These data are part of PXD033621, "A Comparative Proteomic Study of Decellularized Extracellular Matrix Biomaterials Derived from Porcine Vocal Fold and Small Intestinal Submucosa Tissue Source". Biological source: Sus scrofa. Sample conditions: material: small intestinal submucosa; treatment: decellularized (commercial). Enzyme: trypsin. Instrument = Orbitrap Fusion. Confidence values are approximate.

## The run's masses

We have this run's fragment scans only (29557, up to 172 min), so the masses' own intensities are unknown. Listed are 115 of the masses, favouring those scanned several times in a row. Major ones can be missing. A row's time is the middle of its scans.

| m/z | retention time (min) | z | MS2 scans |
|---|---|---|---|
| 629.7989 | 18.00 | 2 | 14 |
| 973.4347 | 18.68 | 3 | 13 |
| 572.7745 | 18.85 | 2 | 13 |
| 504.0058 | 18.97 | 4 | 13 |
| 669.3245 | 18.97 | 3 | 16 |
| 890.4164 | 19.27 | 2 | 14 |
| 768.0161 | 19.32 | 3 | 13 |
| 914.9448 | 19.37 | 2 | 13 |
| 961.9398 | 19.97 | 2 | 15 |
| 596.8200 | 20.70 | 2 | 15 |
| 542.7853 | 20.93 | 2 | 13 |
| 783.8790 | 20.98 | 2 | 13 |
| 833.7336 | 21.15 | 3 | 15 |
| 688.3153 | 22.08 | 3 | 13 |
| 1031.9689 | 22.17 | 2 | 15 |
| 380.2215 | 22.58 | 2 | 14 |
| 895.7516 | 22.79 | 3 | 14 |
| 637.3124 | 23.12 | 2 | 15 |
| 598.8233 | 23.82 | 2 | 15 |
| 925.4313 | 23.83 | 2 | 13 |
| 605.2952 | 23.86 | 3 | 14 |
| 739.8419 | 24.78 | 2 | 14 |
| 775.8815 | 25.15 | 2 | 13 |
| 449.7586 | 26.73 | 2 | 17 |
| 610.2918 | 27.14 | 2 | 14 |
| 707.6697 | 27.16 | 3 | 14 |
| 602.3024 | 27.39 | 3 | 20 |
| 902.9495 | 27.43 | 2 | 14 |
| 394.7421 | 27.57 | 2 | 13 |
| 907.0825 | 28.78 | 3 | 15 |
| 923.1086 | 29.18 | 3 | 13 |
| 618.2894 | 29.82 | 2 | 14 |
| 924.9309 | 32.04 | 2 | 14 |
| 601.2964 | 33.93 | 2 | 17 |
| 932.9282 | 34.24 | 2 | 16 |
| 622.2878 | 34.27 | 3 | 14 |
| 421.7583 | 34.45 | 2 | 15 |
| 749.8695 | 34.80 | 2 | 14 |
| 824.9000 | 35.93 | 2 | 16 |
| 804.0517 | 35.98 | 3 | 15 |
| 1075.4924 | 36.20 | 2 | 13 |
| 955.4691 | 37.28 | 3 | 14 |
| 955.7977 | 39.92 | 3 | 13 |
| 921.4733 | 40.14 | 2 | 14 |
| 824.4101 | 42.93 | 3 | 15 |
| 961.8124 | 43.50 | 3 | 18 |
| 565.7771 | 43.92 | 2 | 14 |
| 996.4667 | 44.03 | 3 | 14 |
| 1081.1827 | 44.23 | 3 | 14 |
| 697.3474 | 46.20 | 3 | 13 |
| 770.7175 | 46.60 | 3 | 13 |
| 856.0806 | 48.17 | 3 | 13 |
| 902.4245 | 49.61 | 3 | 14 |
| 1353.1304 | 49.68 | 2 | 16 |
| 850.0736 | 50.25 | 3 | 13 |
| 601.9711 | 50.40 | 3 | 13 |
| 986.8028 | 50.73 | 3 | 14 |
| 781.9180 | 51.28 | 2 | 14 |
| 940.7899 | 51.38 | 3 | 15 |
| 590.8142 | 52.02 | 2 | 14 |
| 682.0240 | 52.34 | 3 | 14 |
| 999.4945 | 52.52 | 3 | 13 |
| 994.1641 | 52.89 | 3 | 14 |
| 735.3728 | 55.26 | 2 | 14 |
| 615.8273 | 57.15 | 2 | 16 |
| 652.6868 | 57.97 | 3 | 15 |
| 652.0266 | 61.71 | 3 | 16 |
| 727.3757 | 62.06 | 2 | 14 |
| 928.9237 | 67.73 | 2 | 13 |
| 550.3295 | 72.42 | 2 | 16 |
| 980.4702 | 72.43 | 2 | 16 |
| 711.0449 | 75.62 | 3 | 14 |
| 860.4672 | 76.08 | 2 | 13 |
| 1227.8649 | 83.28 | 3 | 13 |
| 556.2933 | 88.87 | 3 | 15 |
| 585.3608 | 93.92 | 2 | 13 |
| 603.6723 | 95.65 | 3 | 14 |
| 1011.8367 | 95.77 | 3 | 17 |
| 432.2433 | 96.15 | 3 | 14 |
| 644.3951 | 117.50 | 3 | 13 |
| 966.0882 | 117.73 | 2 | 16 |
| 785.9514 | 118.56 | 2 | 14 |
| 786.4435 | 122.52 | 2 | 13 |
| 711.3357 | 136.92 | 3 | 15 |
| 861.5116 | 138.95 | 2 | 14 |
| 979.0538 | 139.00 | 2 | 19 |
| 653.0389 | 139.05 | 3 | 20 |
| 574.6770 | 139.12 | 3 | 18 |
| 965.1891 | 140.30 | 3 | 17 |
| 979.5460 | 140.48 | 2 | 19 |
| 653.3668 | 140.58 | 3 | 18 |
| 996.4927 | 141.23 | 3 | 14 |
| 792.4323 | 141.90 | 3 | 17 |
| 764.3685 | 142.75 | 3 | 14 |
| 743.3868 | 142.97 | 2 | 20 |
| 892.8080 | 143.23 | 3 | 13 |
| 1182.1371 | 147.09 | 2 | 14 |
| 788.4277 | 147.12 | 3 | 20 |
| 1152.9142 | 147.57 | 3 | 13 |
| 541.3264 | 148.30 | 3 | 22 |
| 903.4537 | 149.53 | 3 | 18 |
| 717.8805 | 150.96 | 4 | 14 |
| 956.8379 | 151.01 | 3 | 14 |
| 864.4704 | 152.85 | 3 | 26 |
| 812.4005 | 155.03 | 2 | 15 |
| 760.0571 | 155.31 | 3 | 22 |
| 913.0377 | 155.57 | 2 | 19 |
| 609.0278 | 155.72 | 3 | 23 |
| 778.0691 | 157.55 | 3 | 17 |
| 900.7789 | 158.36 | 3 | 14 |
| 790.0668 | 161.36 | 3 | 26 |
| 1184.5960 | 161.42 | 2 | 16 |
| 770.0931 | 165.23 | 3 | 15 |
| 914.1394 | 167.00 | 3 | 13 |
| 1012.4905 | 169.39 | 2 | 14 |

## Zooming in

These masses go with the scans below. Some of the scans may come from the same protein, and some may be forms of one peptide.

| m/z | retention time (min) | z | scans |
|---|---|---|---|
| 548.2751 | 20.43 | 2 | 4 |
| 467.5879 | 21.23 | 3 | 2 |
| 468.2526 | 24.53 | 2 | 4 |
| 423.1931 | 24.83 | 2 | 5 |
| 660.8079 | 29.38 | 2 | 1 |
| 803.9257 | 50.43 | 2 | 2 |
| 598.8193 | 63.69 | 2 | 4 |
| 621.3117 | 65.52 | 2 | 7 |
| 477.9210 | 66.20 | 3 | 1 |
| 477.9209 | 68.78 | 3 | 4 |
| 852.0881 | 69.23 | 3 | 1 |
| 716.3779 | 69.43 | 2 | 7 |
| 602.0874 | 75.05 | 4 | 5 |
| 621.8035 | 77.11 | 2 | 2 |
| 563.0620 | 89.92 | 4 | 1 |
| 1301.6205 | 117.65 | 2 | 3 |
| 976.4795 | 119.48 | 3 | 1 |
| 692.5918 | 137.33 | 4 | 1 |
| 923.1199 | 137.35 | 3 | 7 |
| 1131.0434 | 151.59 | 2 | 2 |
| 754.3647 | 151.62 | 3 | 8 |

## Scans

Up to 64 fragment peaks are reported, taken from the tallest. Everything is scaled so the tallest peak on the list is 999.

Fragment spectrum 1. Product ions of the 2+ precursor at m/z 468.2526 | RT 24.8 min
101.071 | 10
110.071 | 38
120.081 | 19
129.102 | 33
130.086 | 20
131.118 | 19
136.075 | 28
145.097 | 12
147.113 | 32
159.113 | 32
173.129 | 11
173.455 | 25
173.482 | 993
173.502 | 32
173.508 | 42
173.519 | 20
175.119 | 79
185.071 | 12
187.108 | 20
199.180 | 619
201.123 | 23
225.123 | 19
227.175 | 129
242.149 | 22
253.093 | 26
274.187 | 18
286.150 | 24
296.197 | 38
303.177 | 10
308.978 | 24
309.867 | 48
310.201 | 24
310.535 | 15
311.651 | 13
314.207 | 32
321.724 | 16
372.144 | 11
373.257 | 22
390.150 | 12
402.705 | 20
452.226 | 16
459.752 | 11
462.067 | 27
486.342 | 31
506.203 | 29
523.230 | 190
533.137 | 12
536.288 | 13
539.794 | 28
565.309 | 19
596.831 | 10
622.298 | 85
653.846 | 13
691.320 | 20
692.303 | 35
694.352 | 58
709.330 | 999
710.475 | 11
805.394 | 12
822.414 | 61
Call: IISVGM[Dioxidation]QR 90%
Protein: Collagen alpha-5(VI) chain (COL6A5, A0A8D1H7U8)
Assigned peaks:
* 101.071 = imm Q
* 159.113 = internal SV-CO
* 173.129 = internal IS-CO
* 175.119 = y1
* 187.108 = internal SV
* 199.180 = a2
* 201.123 = internal IS
* 227.175 = b2
* 286.150 = y2-NH3
* 296.197 = b3-H2O
* 303.177 = y2
* 311.651 = y5++
* 314.207 = b3
* 402.705 = y7-H2O++
* 506.203 = y4-NH3
* 523.230 = y4
* 622.298 = y5
* 691.320 = y6-H2O
* 692.303 = y6-NH3
* 709.330 = y6
* 805.394 = y7-NH3
* 822.414 = y7

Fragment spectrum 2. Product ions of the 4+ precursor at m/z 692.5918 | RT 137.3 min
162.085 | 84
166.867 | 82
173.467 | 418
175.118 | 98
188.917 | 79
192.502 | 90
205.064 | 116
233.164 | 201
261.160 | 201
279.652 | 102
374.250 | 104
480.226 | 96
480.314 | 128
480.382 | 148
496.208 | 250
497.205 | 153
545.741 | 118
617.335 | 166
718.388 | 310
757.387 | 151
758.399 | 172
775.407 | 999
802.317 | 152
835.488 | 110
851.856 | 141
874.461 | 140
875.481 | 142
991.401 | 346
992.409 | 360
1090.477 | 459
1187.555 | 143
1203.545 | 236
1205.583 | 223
Call: AC[Carboxymethyl]EKDSLADVIFLVDESVGTSQNLR 90%
Protein: Collagen alpha-5(VI) chain (COL6A5, A0A8D1H7U8)
Assigned peaks:
* 175.118 = y1
* 205.064 = a2
* 233.164 = internal IF-CO
* 261.160 = internal IF
* 496.208 = b9++
* 545.741 = b10++
* 617.335 = y5
* 718.388 = y6
* 757.387 = y7-H2O
* 775.407 = y7
* 874.461 = y8
* 991.401 = b9
* 992.409 = b9 isotope
* 1090.477 = b10
* 1187.555 = y11-H2O
* 1203.545 = b11
* 1205.583 = y11

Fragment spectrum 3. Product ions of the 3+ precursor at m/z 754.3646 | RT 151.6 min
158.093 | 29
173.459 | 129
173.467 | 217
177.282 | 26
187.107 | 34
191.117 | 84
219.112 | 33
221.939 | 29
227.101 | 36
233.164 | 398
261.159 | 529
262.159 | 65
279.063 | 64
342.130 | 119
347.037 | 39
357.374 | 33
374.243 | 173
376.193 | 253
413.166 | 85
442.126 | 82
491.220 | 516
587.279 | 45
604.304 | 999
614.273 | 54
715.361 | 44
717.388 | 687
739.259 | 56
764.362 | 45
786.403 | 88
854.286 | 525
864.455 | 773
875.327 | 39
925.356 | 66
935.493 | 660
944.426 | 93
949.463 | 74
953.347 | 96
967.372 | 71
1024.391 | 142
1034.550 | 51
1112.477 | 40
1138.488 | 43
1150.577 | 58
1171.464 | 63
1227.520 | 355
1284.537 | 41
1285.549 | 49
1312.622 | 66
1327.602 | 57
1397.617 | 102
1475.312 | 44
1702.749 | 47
Call: IFLPEDAYM[Dioxidation]DVAFLLDNSR 90%
Protein: a variant or close relative of Collagen alpha-5(VI) chain (COL6A5, A0A8D1H7U8)
Assigned peaks:
* 158.093 = y1-NH3
* 191.117 = internal AF-CO
* 219.112 = internal AF
* 227.101 = internal PE
* 233.164 = a2
* 261.159 = b2
* 279.063 = internal M[Dioxidation]D
* 342.130 = internal PED
* 374.243 = b3
* 376.193 = y3
* 413.166 = internal PEDA
* 442.126 = internal YM[Dioxidation]D
* 491.220 = y4
* 587.279 = y5-NH3
* 604.304 = y5
* 715.361 = b6
* 717.388 = y6
* 739.259 = internal PEDAYM[Dioxidation]
* 786.403 = b7
* 864.455 = y7
* 935.493 = y8
* 944.426 = y16++
* 949.463 = b8
* 1227.520 = b10
* 1312.622 = y11
* 1397.617 = b12

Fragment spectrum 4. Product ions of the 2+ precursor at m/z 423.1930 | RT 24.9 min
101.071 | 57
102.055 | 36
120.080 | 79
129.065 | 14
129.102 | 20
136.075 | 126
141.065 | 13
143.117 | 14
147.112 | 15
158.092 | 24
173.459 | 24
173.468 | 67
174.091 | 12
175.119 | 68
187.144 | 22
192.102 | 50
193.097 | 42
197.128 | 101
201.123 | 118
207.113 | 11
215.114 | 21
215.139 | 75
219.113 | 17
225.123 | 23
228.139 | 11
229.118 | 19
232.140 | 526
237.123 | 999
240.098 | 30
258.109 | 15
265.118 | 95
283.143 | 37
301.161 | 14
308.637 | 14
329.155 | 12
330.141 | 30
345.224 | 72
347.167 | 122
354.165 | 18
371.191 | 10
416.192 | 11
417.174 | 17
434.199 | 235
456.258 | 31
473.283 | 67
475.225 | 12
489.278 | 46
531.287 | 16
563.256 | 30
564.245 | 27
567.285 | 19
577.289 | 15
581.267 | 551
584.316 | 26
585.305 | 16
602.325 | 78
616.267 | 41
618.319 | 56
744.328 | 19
Call: TYFSN[Deamidated]GR 99%
Protein: Collagen alpha-5(VI) chain (COL6A5, A0A8D1H7U8)
Assigned peaks:
* 120.080 = imm F
* 136.075 = imm Y
* 158.092 = y1-NH3
* 175.119 = y1
* 215.114 = y2-NH3
* 232.140 = y2
* 237.123 = a2
* 265.118 = b2
* 329.155 = y3-H2O
* 330.141 = y3-NH3
* 347.167 = y3
* 416.192 = y4-H2O
* 417.174 = y4-NH3
* 434.199 = y4
* 563.256 = y5-H2O
* 564.245 = y5-NH3
* 581.267 = y5
* 744.328 = y6

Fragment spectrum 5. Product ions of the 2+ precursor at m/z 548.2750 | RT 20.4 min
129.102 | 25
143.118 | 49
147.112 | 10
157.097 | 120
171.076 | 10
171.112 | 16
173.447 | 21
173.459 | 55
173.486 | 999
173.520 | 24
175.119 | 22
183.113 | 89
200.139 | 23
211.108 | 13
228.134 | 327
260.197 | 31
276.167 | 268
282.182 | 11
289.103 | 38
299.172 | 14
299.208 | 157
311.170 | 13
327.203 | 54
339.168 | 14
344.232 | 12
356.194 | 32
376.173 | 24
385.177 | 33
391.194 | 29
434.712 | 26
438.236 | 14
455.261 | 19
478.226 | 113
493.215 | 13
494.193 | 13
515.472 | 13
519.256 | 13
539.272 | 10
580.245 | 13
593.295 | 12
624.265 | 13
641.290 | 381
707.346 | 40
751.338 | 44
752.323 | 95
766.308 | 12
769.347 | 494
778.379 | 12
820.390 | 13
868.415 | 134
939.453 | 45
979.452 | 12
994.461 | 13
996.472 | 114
Call: VGAVQYSDTR 99%
Protein: Collagen alpha-5(VI) chain (COL6A5, A0A8D1H7U8)
Assigned peaks:
* 129.102 = a2
* 143.118 = internal AV-CO
* 157.097 = b2
* 171.112 = internal AV
* 175.119 = y1
* 200.139 = a3
* 228.134 = b3
* 276.167 = y2
* 299.172 = internal AVQ
* 299.208 = a4
* 327.203 = b4
* 356.194 = internal GAVQ
* 376.173 = y6-H2O++
* 385.177 = y6++
* 391.194 = y3
* 434.712 = y7++
* 438.236 = b5-NH3
* 455.261 = b5
* 478.226 = y4
* 539.272 = parent-H2O++
* 624.265 = y5-NH3
* 641.290 = y5
* 751.338 = y6-H2O
* 752.323 = y6-NH3
* 769.347 = y6
* 820.390 = b8
* 868.415 = y7
* 939.453 = y8
* 979.452 = y9-NH3
* 996.472 = y9

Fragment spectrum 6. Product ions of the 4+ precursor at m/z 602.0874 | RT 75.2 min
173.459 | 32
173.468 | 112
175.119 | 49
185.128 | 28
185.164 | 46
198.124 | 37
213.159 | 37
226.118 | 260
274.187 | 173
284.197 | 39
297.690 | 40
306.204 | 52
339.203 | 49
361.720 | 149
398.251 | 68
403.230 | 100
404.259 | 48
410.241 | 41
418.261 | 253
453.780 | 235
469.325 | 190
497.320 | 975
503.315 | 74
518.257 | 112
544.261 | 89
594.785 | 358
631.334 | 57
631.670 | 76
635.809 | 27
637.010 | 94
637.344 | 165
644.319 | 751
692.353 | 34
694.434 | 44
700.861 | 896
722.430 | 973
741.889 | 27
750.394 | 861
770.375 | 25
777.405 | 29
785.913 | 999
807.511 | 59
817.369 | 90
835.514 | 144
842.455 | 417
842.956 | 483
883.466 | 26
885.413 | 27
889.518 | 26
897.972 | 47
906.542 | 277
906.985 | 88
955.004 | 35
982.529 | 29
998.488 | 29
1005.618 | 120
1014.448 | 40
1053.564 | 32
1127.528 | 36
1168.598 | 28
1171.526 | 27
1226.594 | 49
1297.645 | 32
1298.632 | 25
Call: RALGVPQIAVLVTNRPSDDEVR 99%
Protein: Collagen alpha-5(VI) chain (COL6A5, A0A8D1H7U8)
Assigned peaks:
* 175.119 = y1
* 185.128 = internal AL
* 185.164 = internal VL-CO
* 198.124 = internal PQ-CO
* 213.159 = internal VL
* 226.118 = internal PQ
* 274.187 = y2
* 284.197 = internal IAV
* 297.690 = b6++
* 339.203 = internal PQI
* 361.720 = b7++
* 398.251 = b4
* 403.230 = y3
* 410.241 = internal PQIA
* 418.261 = b8++
* 453.780 = b9++
* 469.325 = a5
* 497.320 = b5
* 503.315 = b10++
* 518.257 = y4
* 544.261 = y9++
* 594.785 = y10++
* 635.809 = y11-NH3++
* 637.010 = y17+++
* 637.344 = y17+++ isotope
* 644.319 = y11++
* 692.353 = y12-NH3++
* 694.434 = a7
* 700.861 = y12++
* 722.430 = b7
* 750.394 = y13++
* 777.405 = y14-NH3++
* 785.913 = y14++
* 817.369 = y7
* 835.514 = b8
* 842.455 = y15++
* 842.956 = y15++ isotope
* 889.518 = b9-NH3
* 897.972 = y16-NH3++
* 955.004 = y17++
* 1005.618 = b10
* 1171.526 = y10-NH3

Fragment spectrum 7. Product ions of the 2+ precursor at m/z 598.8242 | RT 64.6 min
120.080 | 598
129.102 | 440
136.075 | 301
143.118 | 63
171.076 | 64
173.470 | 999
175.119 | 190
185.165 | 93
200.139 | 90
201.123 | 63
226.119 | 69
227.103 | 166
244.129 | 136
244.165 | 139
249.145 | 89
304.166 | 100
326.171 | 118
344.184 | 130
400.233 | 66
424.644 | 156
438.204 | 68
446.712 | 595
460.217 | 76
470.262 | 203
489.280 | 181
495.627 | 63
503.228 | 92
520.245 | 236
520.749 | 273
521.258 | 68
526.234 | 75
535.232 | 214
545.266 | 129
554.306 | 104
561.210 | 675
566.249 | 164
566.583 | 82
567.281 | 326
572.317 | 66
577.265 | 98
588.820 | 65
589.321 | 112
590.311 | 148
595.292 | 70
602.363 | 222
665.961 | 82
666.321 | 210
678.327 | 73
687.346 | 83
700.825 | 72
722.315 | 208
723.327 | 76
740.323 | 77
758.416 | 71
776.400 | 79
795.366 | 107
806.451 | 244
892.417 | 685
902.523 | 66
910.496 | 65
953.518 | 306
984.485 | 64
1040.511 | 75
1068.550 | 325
Call: KN[Deamidated]FGFLGGSLR 99%
Protein: Collagen alpha-5(VI) chain (COL6A5, A0A8D1H7U8)
Assigned peaks:
* 120.080 = imm F
* 175.119 = y1
* 226.119 = b2-H2O
* 227.103 = b2-NH3
* 244.129 = b2
* 446.712 = b9-NH3++
* 489.280 = y5
* 590.311 = parent-NH3++
* 595.292 = b5
* 602.363 = y6
* 806.451 = y8
* 892.417 = b9-NH3
* 953.518 = y9
* 1068.550 = y10

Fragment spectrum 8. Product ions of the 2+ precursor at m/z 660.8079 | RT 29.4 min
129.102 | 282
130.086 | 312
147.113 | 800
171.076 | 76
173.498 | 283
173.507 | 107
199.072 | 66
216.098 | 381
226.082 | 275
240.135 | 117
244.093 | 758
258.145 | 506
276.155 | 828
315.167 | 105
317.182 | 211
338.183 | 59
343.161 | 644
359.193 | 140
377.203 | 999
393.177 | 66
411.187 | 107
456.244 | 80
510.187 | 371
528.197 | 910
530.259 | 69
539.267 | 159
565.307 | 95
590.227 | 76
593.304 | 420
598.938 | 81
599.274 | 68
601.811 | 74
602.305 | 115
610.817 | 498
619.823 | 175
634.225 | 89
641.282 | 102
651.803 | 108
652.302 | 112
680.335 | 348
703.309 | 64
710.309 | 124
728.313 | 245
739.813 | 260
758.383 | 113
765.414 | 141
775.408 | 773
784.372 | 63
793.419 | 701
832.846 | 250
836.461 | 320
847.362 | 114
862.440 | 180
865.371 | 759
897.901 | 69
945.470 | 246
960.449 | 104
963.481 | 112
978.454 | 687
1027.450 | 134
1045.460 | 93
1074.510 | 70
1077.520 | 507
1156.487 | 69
Call: NEVLHSIC[Trioxidation]TEK 90%
Protein: Collagen alpha-5(VI) chain (COL6A5, A0A8D1H7U8)
Assigned peaks:
* 129.102 = y1-H2O
* 130.086 = y1-NH3
* 147.113 = y1
* 216.098 = a2
* 226.082 = b2-H2O
* 244.093 = b2
* 258.145 = y2-H2O
* 276.155 = y2
* 315.167 = a3
* 338.183 = internal LHS
* 343.161 = b3
* 359.193 = y3-H2O
* 377.203 = y3
* 456.244 = b4
* 510.187 = y4-H2O
* 528.197 = y4
* 530.259 = y9-H2O++
* 539.267 = y9++
* 565.307 = a5
* 593.304 = b5
* 641.282 = y5
* 651.803 = parent-H2O++
* 652.302 = parent-H2O++ isotope
* 680.335 = b6
* 710.309 = y6-H2O
* 728.313 = y6
* 775.408 = b7-H2O
* 793.419 = b7
* 847.362 = y7-H2O
* 865.371 = y7
* 960.449 = y8-H2O
* 978.454 = y8
* 1027.450 = b9-H2O
* 1045.460 = b9
* 1077.520 = y9
* 1156.487 = b10-H2O

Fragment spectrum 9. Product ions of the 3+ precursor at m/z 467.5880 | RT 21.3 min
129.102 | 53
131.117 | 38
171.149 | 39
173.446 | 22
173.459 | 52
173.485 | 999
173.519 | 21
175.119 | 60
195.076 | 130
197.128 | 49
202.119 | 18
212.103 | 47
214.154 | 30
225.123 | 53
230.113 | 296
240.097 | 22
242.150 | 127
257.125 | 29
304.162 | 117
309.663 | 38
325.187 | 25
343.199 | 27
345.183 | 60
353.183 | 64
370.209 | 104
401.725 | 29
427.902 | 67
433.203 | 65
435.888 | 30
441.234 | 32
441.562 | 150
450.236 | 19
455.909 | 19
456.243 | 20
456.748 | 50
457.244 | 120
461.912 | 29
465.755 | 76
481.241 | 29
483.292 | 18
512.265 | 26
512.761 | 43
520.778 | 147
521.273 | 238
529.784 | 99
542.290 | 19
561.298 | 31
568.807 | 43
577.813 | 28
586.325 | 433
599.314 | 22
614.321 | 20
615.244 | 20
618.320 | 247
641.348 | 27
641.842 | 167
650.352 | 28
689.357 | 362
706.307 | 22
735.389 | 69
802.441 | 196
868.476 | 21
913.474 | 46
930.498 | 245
Call: TQLQQIAGKEER 99%
Protein: Collagen alpha-5(VI) chain (COL6A5, A0A8D1H7U8)
Assigned peaks:
* 175.119 = y1
* 202.119 = a2
* 212.103 = b2-H2O
* 214.154 = internal QL-CO
* 230.113 = b2
* 242.150 = internal QL
* 257.125 = internal QQ
* 304.162 = y2
* 309.663 = y5++
* 325.187 = b3-H2O
* 343.199 = b3
* 345.183 = y6++
* 370.209 = internal QLQ
* 401.725 = y7++
* 433.203 = y3
* 456.748 = y8-H2O++
* 457.244 = y8-NH3++
* 461.912 = parent-NH3+++
* 465.755 = y8++
* 483.292 = internal LQQI
* 520.778 = y9-H2O++
* 521.273 = y9-NH3++
* 529.784 = y9++
* 561.298 = y4
* 577.813 = y10-NH3++
* 586.325 = y10++
* 599.314 = b5
* 618.320 = y5
* 641.348 = y11-H2O++
* 641.842 = y11-NH3++
* 650.352 = y11++
* 689.357 = y6
* 802.441 = y7
* 913.474 = y8-NH3
* 930.498 = y8

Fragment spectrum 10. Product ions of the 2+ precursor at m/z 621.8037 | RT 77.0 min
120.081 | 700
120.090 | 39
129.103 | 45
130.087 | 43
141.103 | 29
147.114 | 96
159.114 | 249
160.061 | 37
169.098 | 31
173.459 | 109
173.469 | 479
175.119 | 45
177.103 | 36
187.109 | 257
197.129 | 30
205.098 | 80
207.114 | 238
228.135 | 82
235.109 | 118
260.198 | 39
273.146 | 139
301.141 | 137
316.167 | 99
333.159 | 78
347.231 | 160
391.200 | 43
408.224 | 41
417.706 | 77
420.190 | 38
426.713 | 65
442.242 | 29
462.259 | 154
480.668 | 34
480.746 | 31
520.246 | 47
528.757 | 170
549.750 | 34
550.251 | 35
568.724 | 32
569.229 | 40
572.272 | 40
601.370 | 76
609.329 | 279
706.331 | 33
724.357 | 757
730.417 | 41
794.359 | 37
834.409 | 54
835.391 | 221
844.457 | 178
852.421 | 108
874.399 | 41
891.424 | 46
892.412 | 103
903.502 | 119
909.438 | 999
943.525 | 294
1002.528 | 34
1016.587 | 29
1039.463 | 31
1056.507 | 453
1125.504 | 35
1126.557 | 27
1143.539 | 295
Call: VSFGQN[Deamidated]FDSLK 99%
Protein: Collagen alpha-5(VI) chain (COL6A5, A0A8D1H7U8)
Assigned peaks:
* 120.081 = imm F
* 129.103 = y1-H2O
* 130.087 = y1-NH3
* 147.114 = y1
* 159.114 = a2
* 169.098 = b2-H2O
* 177.103 = internal FG-CO
* 187.109 = b2
* 205.098 = internal FG
* 207.114 = internal SF-CO
* 235.109 = internal SF
* 260.198 = y2
* 316.167 = b3-H2O
* 333.159 = internal FGQ
* 347.231 = y3
* 391.200 = b4
* 417.706 = y7-H2O++
* 420.190 = internal SFGQ
* 426.713 = y7++
* 462.259 = y4
* 520.246 = y9-NH3++
* 528.757 = y9++
* 572.272 = y10++
* 609.329 = y5
* 724.357 = y6
* 834.409 = y7-H2O
* 835.391 = y7-NH3
* 852.421 = y7
* 891.424 = y8-H2O
* 892.412 = y8-NH3
* 909.438 = y8
* 1056.507 = y9
* 1143.539 = y10

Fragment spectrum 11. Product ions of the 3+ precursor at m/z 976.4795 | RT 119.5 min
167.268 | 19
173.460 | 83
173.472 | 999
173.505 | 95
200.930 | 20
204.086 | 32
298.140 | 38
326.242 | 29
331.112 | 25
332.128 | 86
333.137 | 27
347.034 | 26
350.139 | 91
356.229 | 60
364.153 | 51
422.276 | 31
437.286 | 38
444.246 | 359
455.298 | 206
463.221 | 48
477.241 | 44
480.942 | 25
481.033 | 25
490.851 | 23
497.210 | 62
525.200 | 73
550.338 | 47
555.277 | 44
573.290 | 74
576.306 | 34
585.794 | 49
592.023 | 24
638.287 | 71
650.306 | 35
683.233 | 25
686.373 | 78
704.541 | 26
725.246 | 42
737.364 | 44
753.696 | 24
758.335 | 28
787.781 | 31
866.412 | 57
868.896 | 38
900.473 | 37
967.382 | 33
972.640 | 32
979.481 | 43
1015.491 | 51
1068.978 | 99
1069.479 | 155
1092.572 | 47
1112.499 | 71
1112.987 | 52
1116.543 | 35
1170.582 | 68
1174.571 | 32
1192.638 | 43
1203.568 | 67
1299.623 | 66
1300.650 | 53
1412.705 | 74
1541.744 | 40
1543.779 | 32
Call: INKVPC[Trioxidation]YLIVLTDGM[Oxidation]STDDVLEPAEK 85%
Protein: a variant or close relative of Collagen alpha-5(VI) chain (COL6A5, A0A8D1H7U8)
Assigned peaks:
* 298.140 = internal EPA
* 326.242 = internal LIV
* 356.229 = b3
* 437.286 = b4-H2O
* 444.246 = y4
* 455.298 = b4
* 525.200 = internal PC[Trioxidation]YL
* 555.277 = y5-H2O
* 573.290 = y5
* 638.287 = internal PC[Trioxidation]YLI
* 686.373 = y6
* 866.412 = b7
* 868.896 = y16++
* 900.473 = y8
* 979.481 = b8
* 1015.491 = y9
* 1092.572 = b9
* 1116.543 = y10
* 1203.568 = y11

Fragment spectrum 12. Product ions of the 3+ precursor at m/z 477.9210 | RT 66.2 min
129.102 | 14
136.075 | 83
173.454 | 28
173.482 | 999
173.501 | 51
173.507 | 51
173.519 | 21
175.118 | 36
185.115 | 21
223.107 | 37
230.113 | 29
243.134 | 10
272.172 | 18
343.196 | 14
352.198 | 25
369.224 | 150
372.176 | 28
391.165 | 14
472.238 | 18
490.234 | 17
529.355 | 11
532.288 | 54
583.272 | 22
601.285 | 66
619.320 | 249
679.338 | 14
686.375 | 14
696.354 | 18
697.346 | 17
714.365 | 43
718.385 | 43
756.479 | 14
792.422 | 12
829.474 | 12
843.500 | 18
Call: TQLEEIVSYPPR 99%
Protein: Collagen alpha-5(VI) chain (COL6A5, A0A8D1H7U8)
Assigned peaks:
* 136.075 = imm Y
* 175.118 = y1
* 185.115 = y3++
* 230.113 = b2
* 272.172 = y2
* 343.196 = b3
* 352.198 = y3-NH3
* 369.224 = y3
* 372.176 = internal LEE
* 472.238 = b4
* 532.288 = y4
* 583.272 = b5-H2O
* 601.285 = b5
* 619.320 = y5
* 686.375 = a6
* 696.354 = b6-H2O
* 697.346 = b6-NH3
* 714.365 = b6
* 718.385 = y6

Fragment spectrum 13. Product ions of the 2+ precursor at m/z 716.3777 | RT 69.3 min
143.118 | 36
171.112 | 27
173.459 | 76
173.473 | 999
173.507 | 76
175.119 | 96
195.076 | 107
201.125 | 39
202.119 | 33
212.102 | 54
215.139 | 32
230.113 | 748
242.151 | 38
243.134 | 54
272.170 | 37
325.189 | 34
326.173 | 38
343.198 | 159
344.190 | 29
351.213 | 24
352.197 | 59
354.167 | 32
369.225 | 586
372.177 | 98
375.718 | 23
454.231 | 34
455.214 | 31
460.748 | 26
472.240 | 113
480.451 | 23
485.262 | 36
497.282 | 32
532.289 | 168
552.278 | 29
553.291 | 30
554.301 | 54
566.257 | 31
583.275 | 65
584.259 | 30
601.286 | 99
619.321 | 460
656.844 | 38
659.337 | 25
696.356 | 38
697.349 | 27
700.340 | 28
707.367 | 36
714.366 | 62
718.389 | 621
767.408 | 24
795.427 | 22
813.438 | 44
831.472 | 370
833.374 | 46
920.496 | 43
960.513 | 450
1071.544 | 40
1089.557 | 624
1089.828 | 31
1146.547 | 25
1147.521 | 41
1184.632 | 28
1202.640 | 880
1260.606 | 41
The same neutral mass as scan 12, in a different charge state, but 3 min later. Shared peaks include scan 12's b5, b6, y1, y2, y3, y4, y5 and y6.
Call: TQLEEIVSYPPR 99%
Protein: Collagen alpha-5(VI) chain (COL6A5, A0A8D1H7U8)
Assigned peaks:
* 175.119 = y1
* 202.119 = a2
* 212.102 = b2-H2O
* 215.139 = internal LE-CO
* 230.113 = b2
* 242.151 = internal QL
* 243.134 = internal LE
* 272.170 = y2
* 325.189 = b3-H2O
* 326.173 = b3-NH3
* 343.198 = b3
* 351.213 = y3-H2O
* 352.197 = y3-NH3
* 354.167 = internal LEE-H2O
* 369.225 = y3
* 372.177 = internal LEE
* 454.231 = b4-H2O
* 455.214 = b4-NH3
* 472.240 = b4
* 485.262 = internal LEEI
* 532.289 = y4
* 583.275 = b5-H2O
* 584.259 = b5-NH3
* 601.286 = b5
* 619.321 = y5
* 656.844 = y11-H2O++
* 696.356 = b6-H2O
* 707.367 = parent-H2O++
* 714.366 = b6
* 718.389 = y6
* 795.427 = b7-H2O
* 813.438 = b7
* 831.472 = y7
* 960.513 = y8
* 1071.544 = y9-H2O
* 1089.557 = y9
* 1184.632 = y10-H2O
* 1202.640 = y10

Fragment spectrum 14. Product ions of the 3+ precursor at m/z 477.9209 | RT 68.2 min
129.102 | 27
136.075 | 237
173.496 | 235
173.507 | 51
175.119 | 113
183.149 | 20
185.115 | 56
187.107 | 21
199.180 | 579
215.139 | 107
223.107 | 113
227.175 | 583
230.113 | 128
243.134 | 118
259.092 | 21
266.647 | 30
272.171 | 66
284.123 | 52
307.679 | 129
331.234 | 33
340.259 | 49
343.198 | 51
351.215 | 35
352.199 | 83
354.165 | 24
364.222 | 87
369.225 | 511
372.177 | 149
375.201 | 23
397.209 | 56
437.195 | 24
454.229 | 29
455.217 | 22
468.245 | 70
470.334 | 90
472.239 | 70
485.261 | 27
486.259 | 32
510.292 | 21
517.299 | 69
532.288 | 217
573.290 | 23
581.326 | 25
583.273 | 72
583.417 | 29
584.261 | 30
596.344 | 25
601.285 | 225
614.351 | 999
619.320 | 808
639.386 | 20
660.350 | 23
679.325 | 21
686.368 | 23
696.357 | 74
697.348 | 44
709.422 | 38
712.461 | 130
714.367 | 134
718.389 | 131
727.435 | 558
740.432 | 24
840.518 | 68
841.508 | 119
Same neutral mass as scan 13, at another charge. The peaks in common include scan 13's b5, b6, y1, y2, y3, y4, y5 and y6.
Call: TQLEEIVSYPPR 99%
Protein: Collagen alpha-5(VI) chain (COL6A5, A0A8D1H7U8)
Assigned peaks:
* 136.075 = imm Y
* 175.119 = y1
* 185.115 = y3++
* 230.113 = b2
* 266.647 = y4++
* 272.171 = y2
* 343.198 = b3
* 351.215 = y3-H2O
* 352.199 = y3-NH3
* 354.165 = internal LEE-H2O
* 369.225 = y3
* 372.177 = internal LEE
* 454.229 = b4-H2O
* 455.217 = b4-NH3
* 472.239 = b4
* 485.261 = internal LEEI
* 532.288 = y4
* 573.290 = a5
* 583.273 = b5-H2O
* 584.261 = b5-NH3
* 601.285 = b5
* 619.320 = y5
* 686.368 = a6
* 696.357 = b6-H2O
* 714.367 = b6
* 718.389 = y6

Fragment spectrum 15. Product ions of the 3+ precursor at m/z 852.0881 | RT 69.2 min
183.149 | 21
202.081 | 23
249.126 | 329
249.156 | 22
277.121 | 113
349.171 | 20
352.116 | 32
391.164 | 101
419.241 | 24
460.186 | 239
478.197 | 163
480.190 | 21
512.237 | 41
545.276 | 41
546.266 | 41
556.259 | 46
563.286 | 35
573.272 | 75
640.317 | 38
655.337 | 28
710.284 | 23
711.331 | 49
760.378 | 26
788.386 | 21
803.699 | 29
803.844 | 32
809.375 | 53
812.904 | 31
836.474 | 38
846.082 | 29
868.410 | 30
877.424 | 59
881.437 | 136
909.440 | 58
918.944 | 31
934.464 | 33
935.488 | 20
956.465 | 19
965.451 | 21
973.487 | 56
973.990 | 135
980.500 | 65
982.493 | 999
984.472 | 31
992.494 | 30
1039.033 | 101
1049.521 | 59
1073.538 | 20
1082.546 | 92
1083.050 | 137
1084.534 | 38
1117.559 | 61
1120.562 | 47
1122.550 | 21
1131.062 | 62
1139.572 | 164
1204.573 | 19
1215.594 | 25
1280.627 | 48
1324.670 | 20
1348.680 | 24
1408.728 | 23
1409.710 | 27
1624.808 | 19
Call: M[Dioxidation]INSLPIETDKYHVGLAQYSDK 85%
Protein: Collagen alpha-5(VI) chain (COL6A5, A0A8D1H7U8)
Assigned peaks:
* 202.081 = internal NS
* 249.126 = a2
* 277.121 = b2
* 349.171 = y3
* 391.164 = b3
* 460.186 = b4-H2O
* 478.197 = b4
* 512.237 = y4
* 556.259 = internal PIETD
* 573.272 = b5-H2O
* 711.331 = y6
* 812.904 = y14++
* 846.082 = parent-H2O+++
* 868.410 = y15-H2O++
* 877.424 = y15++
* 881.437 = y8
* 973.487 = y17-H2O++
* 973.990 = y17-NH3++
* 980.500 = y9
* 982.493 = y17++
* 1039.033 = y18++
* 1073.538 = y19-H2O++
* 1082.546 = y19++
* 1083.050 = y19++ isotope
* 1117.559 = y10
* 1131.062 = y20-NH3++
* 1139.572 = y20++
* 1204.573 = b21++
* 1280.627 = y11
* 1408.728 = y12
* 1624.808 = y14

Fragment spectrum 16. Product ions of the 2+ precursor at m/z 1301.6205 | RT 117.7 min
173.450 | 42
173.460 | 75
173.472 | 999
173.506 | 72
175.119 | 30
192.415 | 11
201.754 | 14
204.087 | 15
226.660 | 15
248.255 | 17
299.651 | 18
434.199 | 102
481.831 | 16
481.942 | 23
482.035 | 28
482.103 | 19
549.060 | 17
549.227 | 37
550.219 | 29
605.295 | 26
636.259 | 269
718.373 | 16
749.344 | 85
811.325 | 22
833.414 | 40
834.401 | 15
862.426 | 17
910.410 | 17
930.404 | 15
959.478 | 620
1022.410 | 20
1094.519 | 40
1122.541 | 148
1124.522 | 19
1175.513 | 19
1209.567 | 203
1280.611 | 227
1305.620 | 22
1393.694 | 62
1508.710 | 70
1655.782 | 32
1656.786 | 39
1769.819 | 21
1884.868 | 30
Call: ALVSSM[Oxidation]LDNFDIASYPLISDSGDR 99%
Protein: a variant or close relative of Collagen alpha-5(VI) chain (COL6A5, A0A8D1H7U8)
Assigned peaks:
* 175.119 = y1
* 434.199 = y4
* 549.227 = y5
* 605.295 = b6
* 636.259 = y6
* 718.373 = b7
* 749.344 = y7
* 833.414 = b8
* 862.426 = y8
* 959.478 = y9
* 1094.519 = b10
* 1122.541 = y10
* 1280.611 = y12
* 1508.710 = y14
* 1655.782 = y15
* 1656.786 = y15 isotope
* 1769.819 = y16
* 1884.868 = y17

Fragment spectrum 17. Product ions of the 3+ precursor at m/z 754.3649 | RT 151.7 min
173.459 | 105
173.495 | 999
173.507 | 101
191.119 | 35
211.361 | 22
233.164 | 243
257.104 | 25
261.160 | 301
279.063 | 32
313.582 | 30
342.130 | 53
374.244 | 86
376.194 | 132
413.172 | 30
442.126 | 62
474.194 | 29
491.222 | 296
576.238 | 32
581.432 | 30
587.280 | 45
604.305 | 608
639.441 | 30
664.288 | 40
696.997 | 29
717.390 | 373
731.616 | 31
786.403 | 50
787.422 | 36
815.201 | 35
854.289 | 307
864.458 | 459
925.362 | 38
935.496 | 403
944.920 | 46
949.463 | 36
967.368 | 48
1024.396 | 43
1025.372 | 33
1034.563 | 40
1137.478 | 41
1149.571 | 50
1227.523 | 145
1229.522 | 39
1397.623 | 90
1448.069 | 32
Call: no reliable match

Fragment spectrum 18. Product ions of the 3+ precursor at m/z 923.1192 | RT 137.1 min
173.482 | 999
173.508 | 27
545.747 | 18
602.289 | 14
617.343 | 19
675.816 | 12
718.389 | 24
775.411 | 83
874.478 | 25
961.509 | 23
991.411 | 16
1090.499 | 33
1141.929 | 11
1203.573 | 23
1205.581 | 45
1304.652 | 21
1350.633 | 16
Same neutral mass as scan 2, in a different charge state and at about the same time. Shared peaks include scan 2's b9, b10++, y5, y6, y7, y8 and y11.
Call: AC[Carboxymethyl]EKDSLADVIFLVDESVGTSQNLR 90%
Protein: Collagen alpha-5(VI) chain (COL6A5, A0A8D1H7U8)
Assigned peaks:
* 545.747 = b10++
* 602.289 = b11++
* 617.343 = y5
* 675.816 = b12++
* 718.389 = y6
* 775.411 = y7
* 874.478 = y8
* 961.509 = y9
* 991.411 = b9
* 1203.573 = b11
* 1205.581 = y11
* 1304.652 = y12
* 1350.633 = b12

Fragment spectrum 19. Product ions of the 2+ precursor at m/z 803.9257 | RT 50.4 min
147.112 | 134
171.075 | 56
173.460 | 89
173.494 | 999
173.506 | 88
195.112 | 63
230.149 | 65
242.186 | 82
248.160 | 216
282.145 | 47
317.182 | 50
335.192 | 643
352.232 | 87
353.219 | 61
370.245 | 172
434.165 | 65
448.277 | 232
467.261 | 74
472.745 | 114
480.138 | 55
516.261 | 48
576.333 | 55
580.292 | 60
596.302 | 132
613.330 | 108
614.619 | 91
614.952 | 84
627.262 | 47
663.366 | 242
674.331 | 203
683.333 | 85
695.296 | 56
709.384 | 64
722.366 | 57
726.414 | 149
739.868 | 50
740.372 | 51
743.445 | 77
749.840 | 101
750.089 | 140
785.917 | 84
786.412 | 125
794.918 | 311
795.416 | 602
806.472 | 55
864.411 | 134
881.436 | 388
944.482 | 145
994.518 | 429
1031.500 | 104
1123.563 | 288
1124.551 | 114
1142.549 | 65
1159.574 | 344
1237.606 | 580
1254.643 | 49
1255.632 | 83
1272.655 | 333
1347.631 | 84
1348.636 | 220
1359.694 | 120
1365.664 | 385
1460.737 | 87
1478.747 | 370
Call: KLQNEIW[Dioxidation]SQISTK 90%
Protein: Collagen alpha-5(VI) chain (COL6A5, A0A8D1H7U8)
Assigned peaks:
* 147.112 = y1
* 230.149 = y2-H2O
* 242.186 = b2
* 248.160 = y2
* 317.182 = y3-H2O
* 335.192 = y3
* 352.232 = b3-H2O
* 353.219 = b3-NH3
* 370.245 = b3
* 434.165 = internal W[Dioxidation]SQ
* 448.277 = y4
* 467.261 = b4-NH3
* 472.745 = b7++
* 516.261 = b8++
* 576.333 = y5
* 580.292 = b9++
* 596.302 = b5-NH3
* 613.330 = b5
* 663.366 = y6
* 674.331 = y11-H2O++
* 683.333 = y11++
* 709.384 = b6-NH3
* 726.414 = b6
* 794.918 = parent-H2O++
* 795.416 = parent-NH3++
* 864.411 = y7-NH3
* 881.436 = y7
* 944.482 = b7
* 994.518 = y8
* 1123.563 = y9
* 1142.549 = b9-NH3
* 1159.574 = b9
* 1237.606 = y10
* 1254.643 = b10-H2O
* 1255.632 = b10-NH3
* 1272.655 = b10
* 1348.636 = y11-NH3
* 1359.694 = b11
* 1365.664 = y11
* 1460.737 = b12
* 1478.747 = y12

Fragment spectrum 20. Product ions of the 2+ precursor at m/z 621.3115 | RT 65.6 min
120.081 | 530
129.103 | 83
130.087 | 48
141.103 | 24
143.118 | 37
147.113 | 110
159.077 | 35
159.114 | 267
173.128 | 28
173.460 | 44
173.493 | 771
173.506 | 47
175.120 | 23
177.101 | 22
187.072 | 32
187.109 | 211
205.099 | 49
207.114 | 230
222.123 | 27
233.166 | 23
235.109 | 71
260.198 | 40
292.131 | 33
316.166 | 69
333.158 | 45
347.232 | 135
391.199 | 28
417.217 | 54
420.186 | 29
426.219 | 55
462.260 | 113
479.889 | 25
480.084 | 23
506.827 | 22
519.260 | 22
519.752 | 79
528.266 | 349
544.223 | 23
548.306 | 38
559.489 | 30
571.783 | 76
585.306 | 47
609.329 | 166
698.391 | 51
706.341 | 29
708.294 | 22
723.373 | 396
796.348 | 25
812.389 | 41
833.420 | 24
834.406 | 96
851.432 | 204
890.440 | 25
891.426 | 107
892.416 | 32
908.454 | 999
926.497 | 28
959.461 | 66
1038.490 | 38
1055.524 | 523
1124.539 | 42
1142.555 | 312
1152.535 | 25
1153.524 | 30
Compared with scan 10, this peptide measures about 0.98 Da lighter. The peaks in common include scan 10's b2, b4, y1, y2, y3, y4 and y5. Moved by the same mass, divided by the ion's charge: that scan's y6 to 723.373, y7 to 851.432, y7++ to 426.219, y8 to 908.454, y9 to 1055.524.
Call: VSFGQNFDSLK 99%
Protein: Collagen alpha-5(VI) chain (COL6A5, A0A8D1H7U8)
Assigned peaks:
* 120.081 = imm F
* 129.103 = y1-H2O
* 130.087 = y1-NH3
* 147.113 = y1
* 159.114 = a2
* 187.109 = b2
* 205.099 = internal FG
* 207.114 = internal SF-CO
* 235.109 = internal SF
* 260.198 = y2
* 292.131 = internal SFG
* 316.166 = b3-H2O
* 333.158 = internal FGQ
* 347.232 = y3
* 391.199 = b4
* 417.217 = y7-H2O++
* 426.219 = y7++
* 462.260 = y4
* 519.260 = b5
* 519.752 = y9-NH3++
* 528.266 = y9++
* 571.783 = y10++
* 609.329 = y5
* 706.341 = y6-NH3
* 723.373 = y6
* 833.420 = y7-H2O
* 834.406 = y7-NH3
* 851.432 = y7
* 890.440 = y8-H2O
* 891.426 = y8-NH3
* 908.454 = y8
* 1038.490 = y9-NH3
* 1055.524 = y9
* 1124.539 = y10-H2O
* 1142.555 = y10

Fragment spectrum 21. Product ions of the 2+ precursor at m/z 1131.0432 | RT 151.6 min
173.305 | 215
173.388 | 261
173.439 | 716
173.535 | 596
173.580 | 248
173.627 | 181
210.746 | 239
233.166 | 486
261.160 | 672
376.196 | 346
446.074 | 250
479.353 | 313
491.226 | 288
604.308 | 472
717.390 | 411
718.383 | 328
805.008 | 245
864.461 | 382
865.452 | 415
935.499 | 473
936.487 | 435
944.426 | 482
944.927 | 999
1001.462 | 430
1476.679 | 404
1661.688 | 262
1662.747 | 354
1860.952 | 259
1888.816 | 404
Call: IFLP[Oxidation]EDAYM[Oxidation]DVAFLLDNSR 35%
Protein: a variant or close relative of Collagen alpha-5(VI) chain (COL6A5, A0A8D1H7U8), if the peptide is right
Assigned peaks:
* 233.166 = a2
* 261.160 = b2
* 376.196 = y3
* 491.226 = y4
* 604.308 = y5
* 717.390 = y6
* 864.461 = y7
* 935.499 = y8
* 944.426 = y16++
* 944.927 = y16++ isotope

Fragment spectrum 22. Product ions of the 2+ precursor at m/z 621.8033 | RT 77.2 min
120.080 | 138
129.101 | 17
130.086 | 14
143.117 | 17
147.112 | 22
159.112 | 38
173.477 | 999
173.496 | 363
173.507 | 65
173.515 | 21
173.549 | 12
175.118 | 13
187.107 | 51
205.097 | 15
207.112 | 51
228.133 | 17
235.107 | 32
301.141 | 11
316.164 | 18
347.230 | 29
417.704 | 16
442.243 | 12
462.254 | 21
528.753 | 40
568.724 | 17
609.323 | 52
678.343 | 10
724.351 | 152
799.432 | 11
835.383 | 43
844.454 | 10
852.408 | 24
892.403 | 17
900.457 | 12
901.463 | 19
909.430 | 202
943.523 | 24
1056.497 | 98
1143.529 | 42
The same precursor as scan 10 and at about the same time. The peaks in common include scan 10's y4, y5, y6, y7, y8, y9, y9++ and y10.
Call: VSFGQN[Deamidated]FDSLK 99%
Protein: Collagen alpha-5(VI) chain (COL6A5, A0A8D1H7U8)
Assigned peaks:
* 120.080 = imm F
* 129.101 = y1-H2O
* 130.086 = y1-NH3
* 147.112 = y1
* 159.112 = a2
* 187.107 = b2
* 316.164 = b3-H2O
* 347.230 = y3
* 417.704 = y7-H2O++
* 462.254 = y4
* 528.753 = y9++
* 609.323 = y5
* 724.351 = y6
* 835.383 = y7-NH3
* 852.408 = y7
* 892.403 = y8-NH3
* 909.430 = y8
* 1056.497 = y9
* 1143.529 = y10

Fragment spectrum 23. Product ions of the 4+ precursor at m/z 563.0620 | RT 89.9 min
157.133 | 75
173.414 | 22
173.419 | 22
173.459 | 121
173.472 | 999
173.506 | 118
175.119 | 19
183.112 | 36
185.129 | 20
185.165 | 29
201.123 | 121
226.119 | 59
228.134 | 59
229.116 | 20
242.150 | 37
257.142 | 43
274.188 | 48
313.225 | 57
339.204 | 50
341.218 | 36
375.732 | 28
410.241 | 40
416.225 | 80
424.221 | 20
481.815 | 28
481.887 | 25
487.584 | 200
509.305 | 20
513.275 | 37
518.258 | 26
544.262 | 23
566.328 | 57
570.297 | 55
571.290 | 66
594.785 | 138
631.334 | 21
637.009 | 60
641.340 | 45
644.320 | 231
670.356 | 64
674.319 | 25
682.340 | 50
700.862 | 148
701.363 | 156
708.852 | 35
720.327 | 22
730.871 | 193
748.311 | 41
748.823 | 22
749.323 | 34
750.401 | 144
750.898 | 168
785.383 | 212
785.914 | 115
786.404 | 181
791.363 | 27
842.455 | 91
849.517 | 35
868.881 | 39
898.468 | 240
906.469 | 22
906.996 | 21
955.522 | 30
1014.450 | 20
Against scan 6, this peptide measures about 156.10 Da lighter. Recurring here: that scan's y9++, y10++, y11++, y12++, y13++, y14++, y15++ and y17+++. Moved by the same mass: scan 6's b4 to 242.150 (b3 here), b5 to 341.218 (b4 here), b7 to 566.328 (b6 here), b10 to 849.517 (b9 here).
Call: ALGVPQIAVLVTNRPSDDEVR 99%
Protein: Collagen alpha-5(VI) chain (COL6A5, A0A8D1H7U8)
Assigned peaks:
* 157.133 = a2
* 175.119 = y1
* 185.129 = b2
* 242.150 = b3
* 274.188 = y2
* 313.225 = a4
* 339.204 = internal PQI
* 341.218 = b4
* 410.241 = internal PQIA
* 509.305 = internal PQIAV
* 518.258 = y4
* 544.262 = y9++
* 566.328 = b6
* 594.785 = y10++
* 637.009 = y17+++
* 644.320 = y11++
* 700.862 = y12++
* 701.363 = y12++ isotope
* 750.401 = y13++
* 750.898 = y13++ isotope
* 785.914 = y14++
* 842.455 = y15++
* 849.517 = b9

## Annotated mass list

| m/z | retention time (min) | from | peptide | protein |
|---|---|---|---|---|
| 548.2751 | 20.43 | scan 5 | VGAVQYSDTR | COL6A5 |
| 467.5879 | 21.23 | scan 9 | TQLQQIAGKEER | COL6A5 |
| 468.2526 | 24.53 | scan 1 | IISVGM[Dioxidation]QR | COL6A5 |
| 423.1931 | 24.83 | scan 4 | TYFSN[Deamidated]GR | COL6A5 |
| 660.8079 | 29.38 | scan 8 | NEVLHSIC[Trioxidation]TEK | COL6A5 |
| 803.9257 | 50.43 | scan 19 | KLQNEIW[Dioxidation]SQISTK | COL6A5 |
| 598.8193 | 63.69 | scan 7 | KN[Deamidated]FGFLGGSLR | COL6A5 |
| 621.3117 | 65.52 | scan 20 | VSFGQNFDSLK | COL6A5 |
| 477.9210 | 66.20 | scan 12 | TQLEEIVSYPPR | COL6A5 |
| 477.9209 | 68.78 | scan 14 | TQLEEIVSYPPR | COL6A5 |
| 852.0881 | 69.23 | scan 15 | M[Dioxidation]INSLPIETDKYHVGLAQYSDK | COL6A5 |
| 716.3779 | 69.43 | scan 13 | TQLEEIVSYPPR | COL6A5 |
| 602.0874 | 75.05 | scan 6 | RALGVPQIAVLVTNRPSDDEVR | COL6A5 |
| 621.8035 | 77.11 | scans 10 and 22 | VSFGQN[Deamidated]FDSLK | COL6A5 |
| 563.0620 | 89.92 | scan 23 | ALGVPQIAVLVTNRPSDDEVR | COL6A5 |
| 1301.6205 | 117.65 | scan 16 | ALVSSM[Oxidation]LDNFDIASYPLISDSGDR | a variant or close relative of COL6A5 |
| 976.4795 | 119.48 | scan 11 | INKVPC[Trioxidation]YLIVLTDGM[Oxidation]STDDVLEPAEK | a variant or close relative of COL6A5 |
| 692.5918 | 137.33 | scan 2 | AC[Carboxymethyl]EKDSLADVIFLVDESVGTSQNLR | COL6A5 |
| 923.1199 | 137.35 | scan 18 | AC[Carboxymethyl]EKDSLADVIFLVDESVGTSQNLR | COL6A5 |
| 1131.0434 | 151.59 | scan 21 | IFLP[Oxidation]EDAYM[Oxidation]DVAFLLDNSR (only a guess) | a variant or close relative of COL6A5, if the peptide is right |
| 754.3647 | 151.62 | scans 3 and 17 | IFLPEDAYM[Dioxidation]DVAFLLDNSR | a variant or close relative of COL6A5 |

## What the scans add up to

- Scans 1, 2, 3, 4, 5, 6, 7, 8, 9, 10, 11, 12, 13, 14, 15, 16, 18, 19, 20, 22 and 23: 16 peptides of Collagen alpha-5(VI) chain (COL6A5, A0A8D1H7U8) or of its close relatives. Scan 21 may belong here too.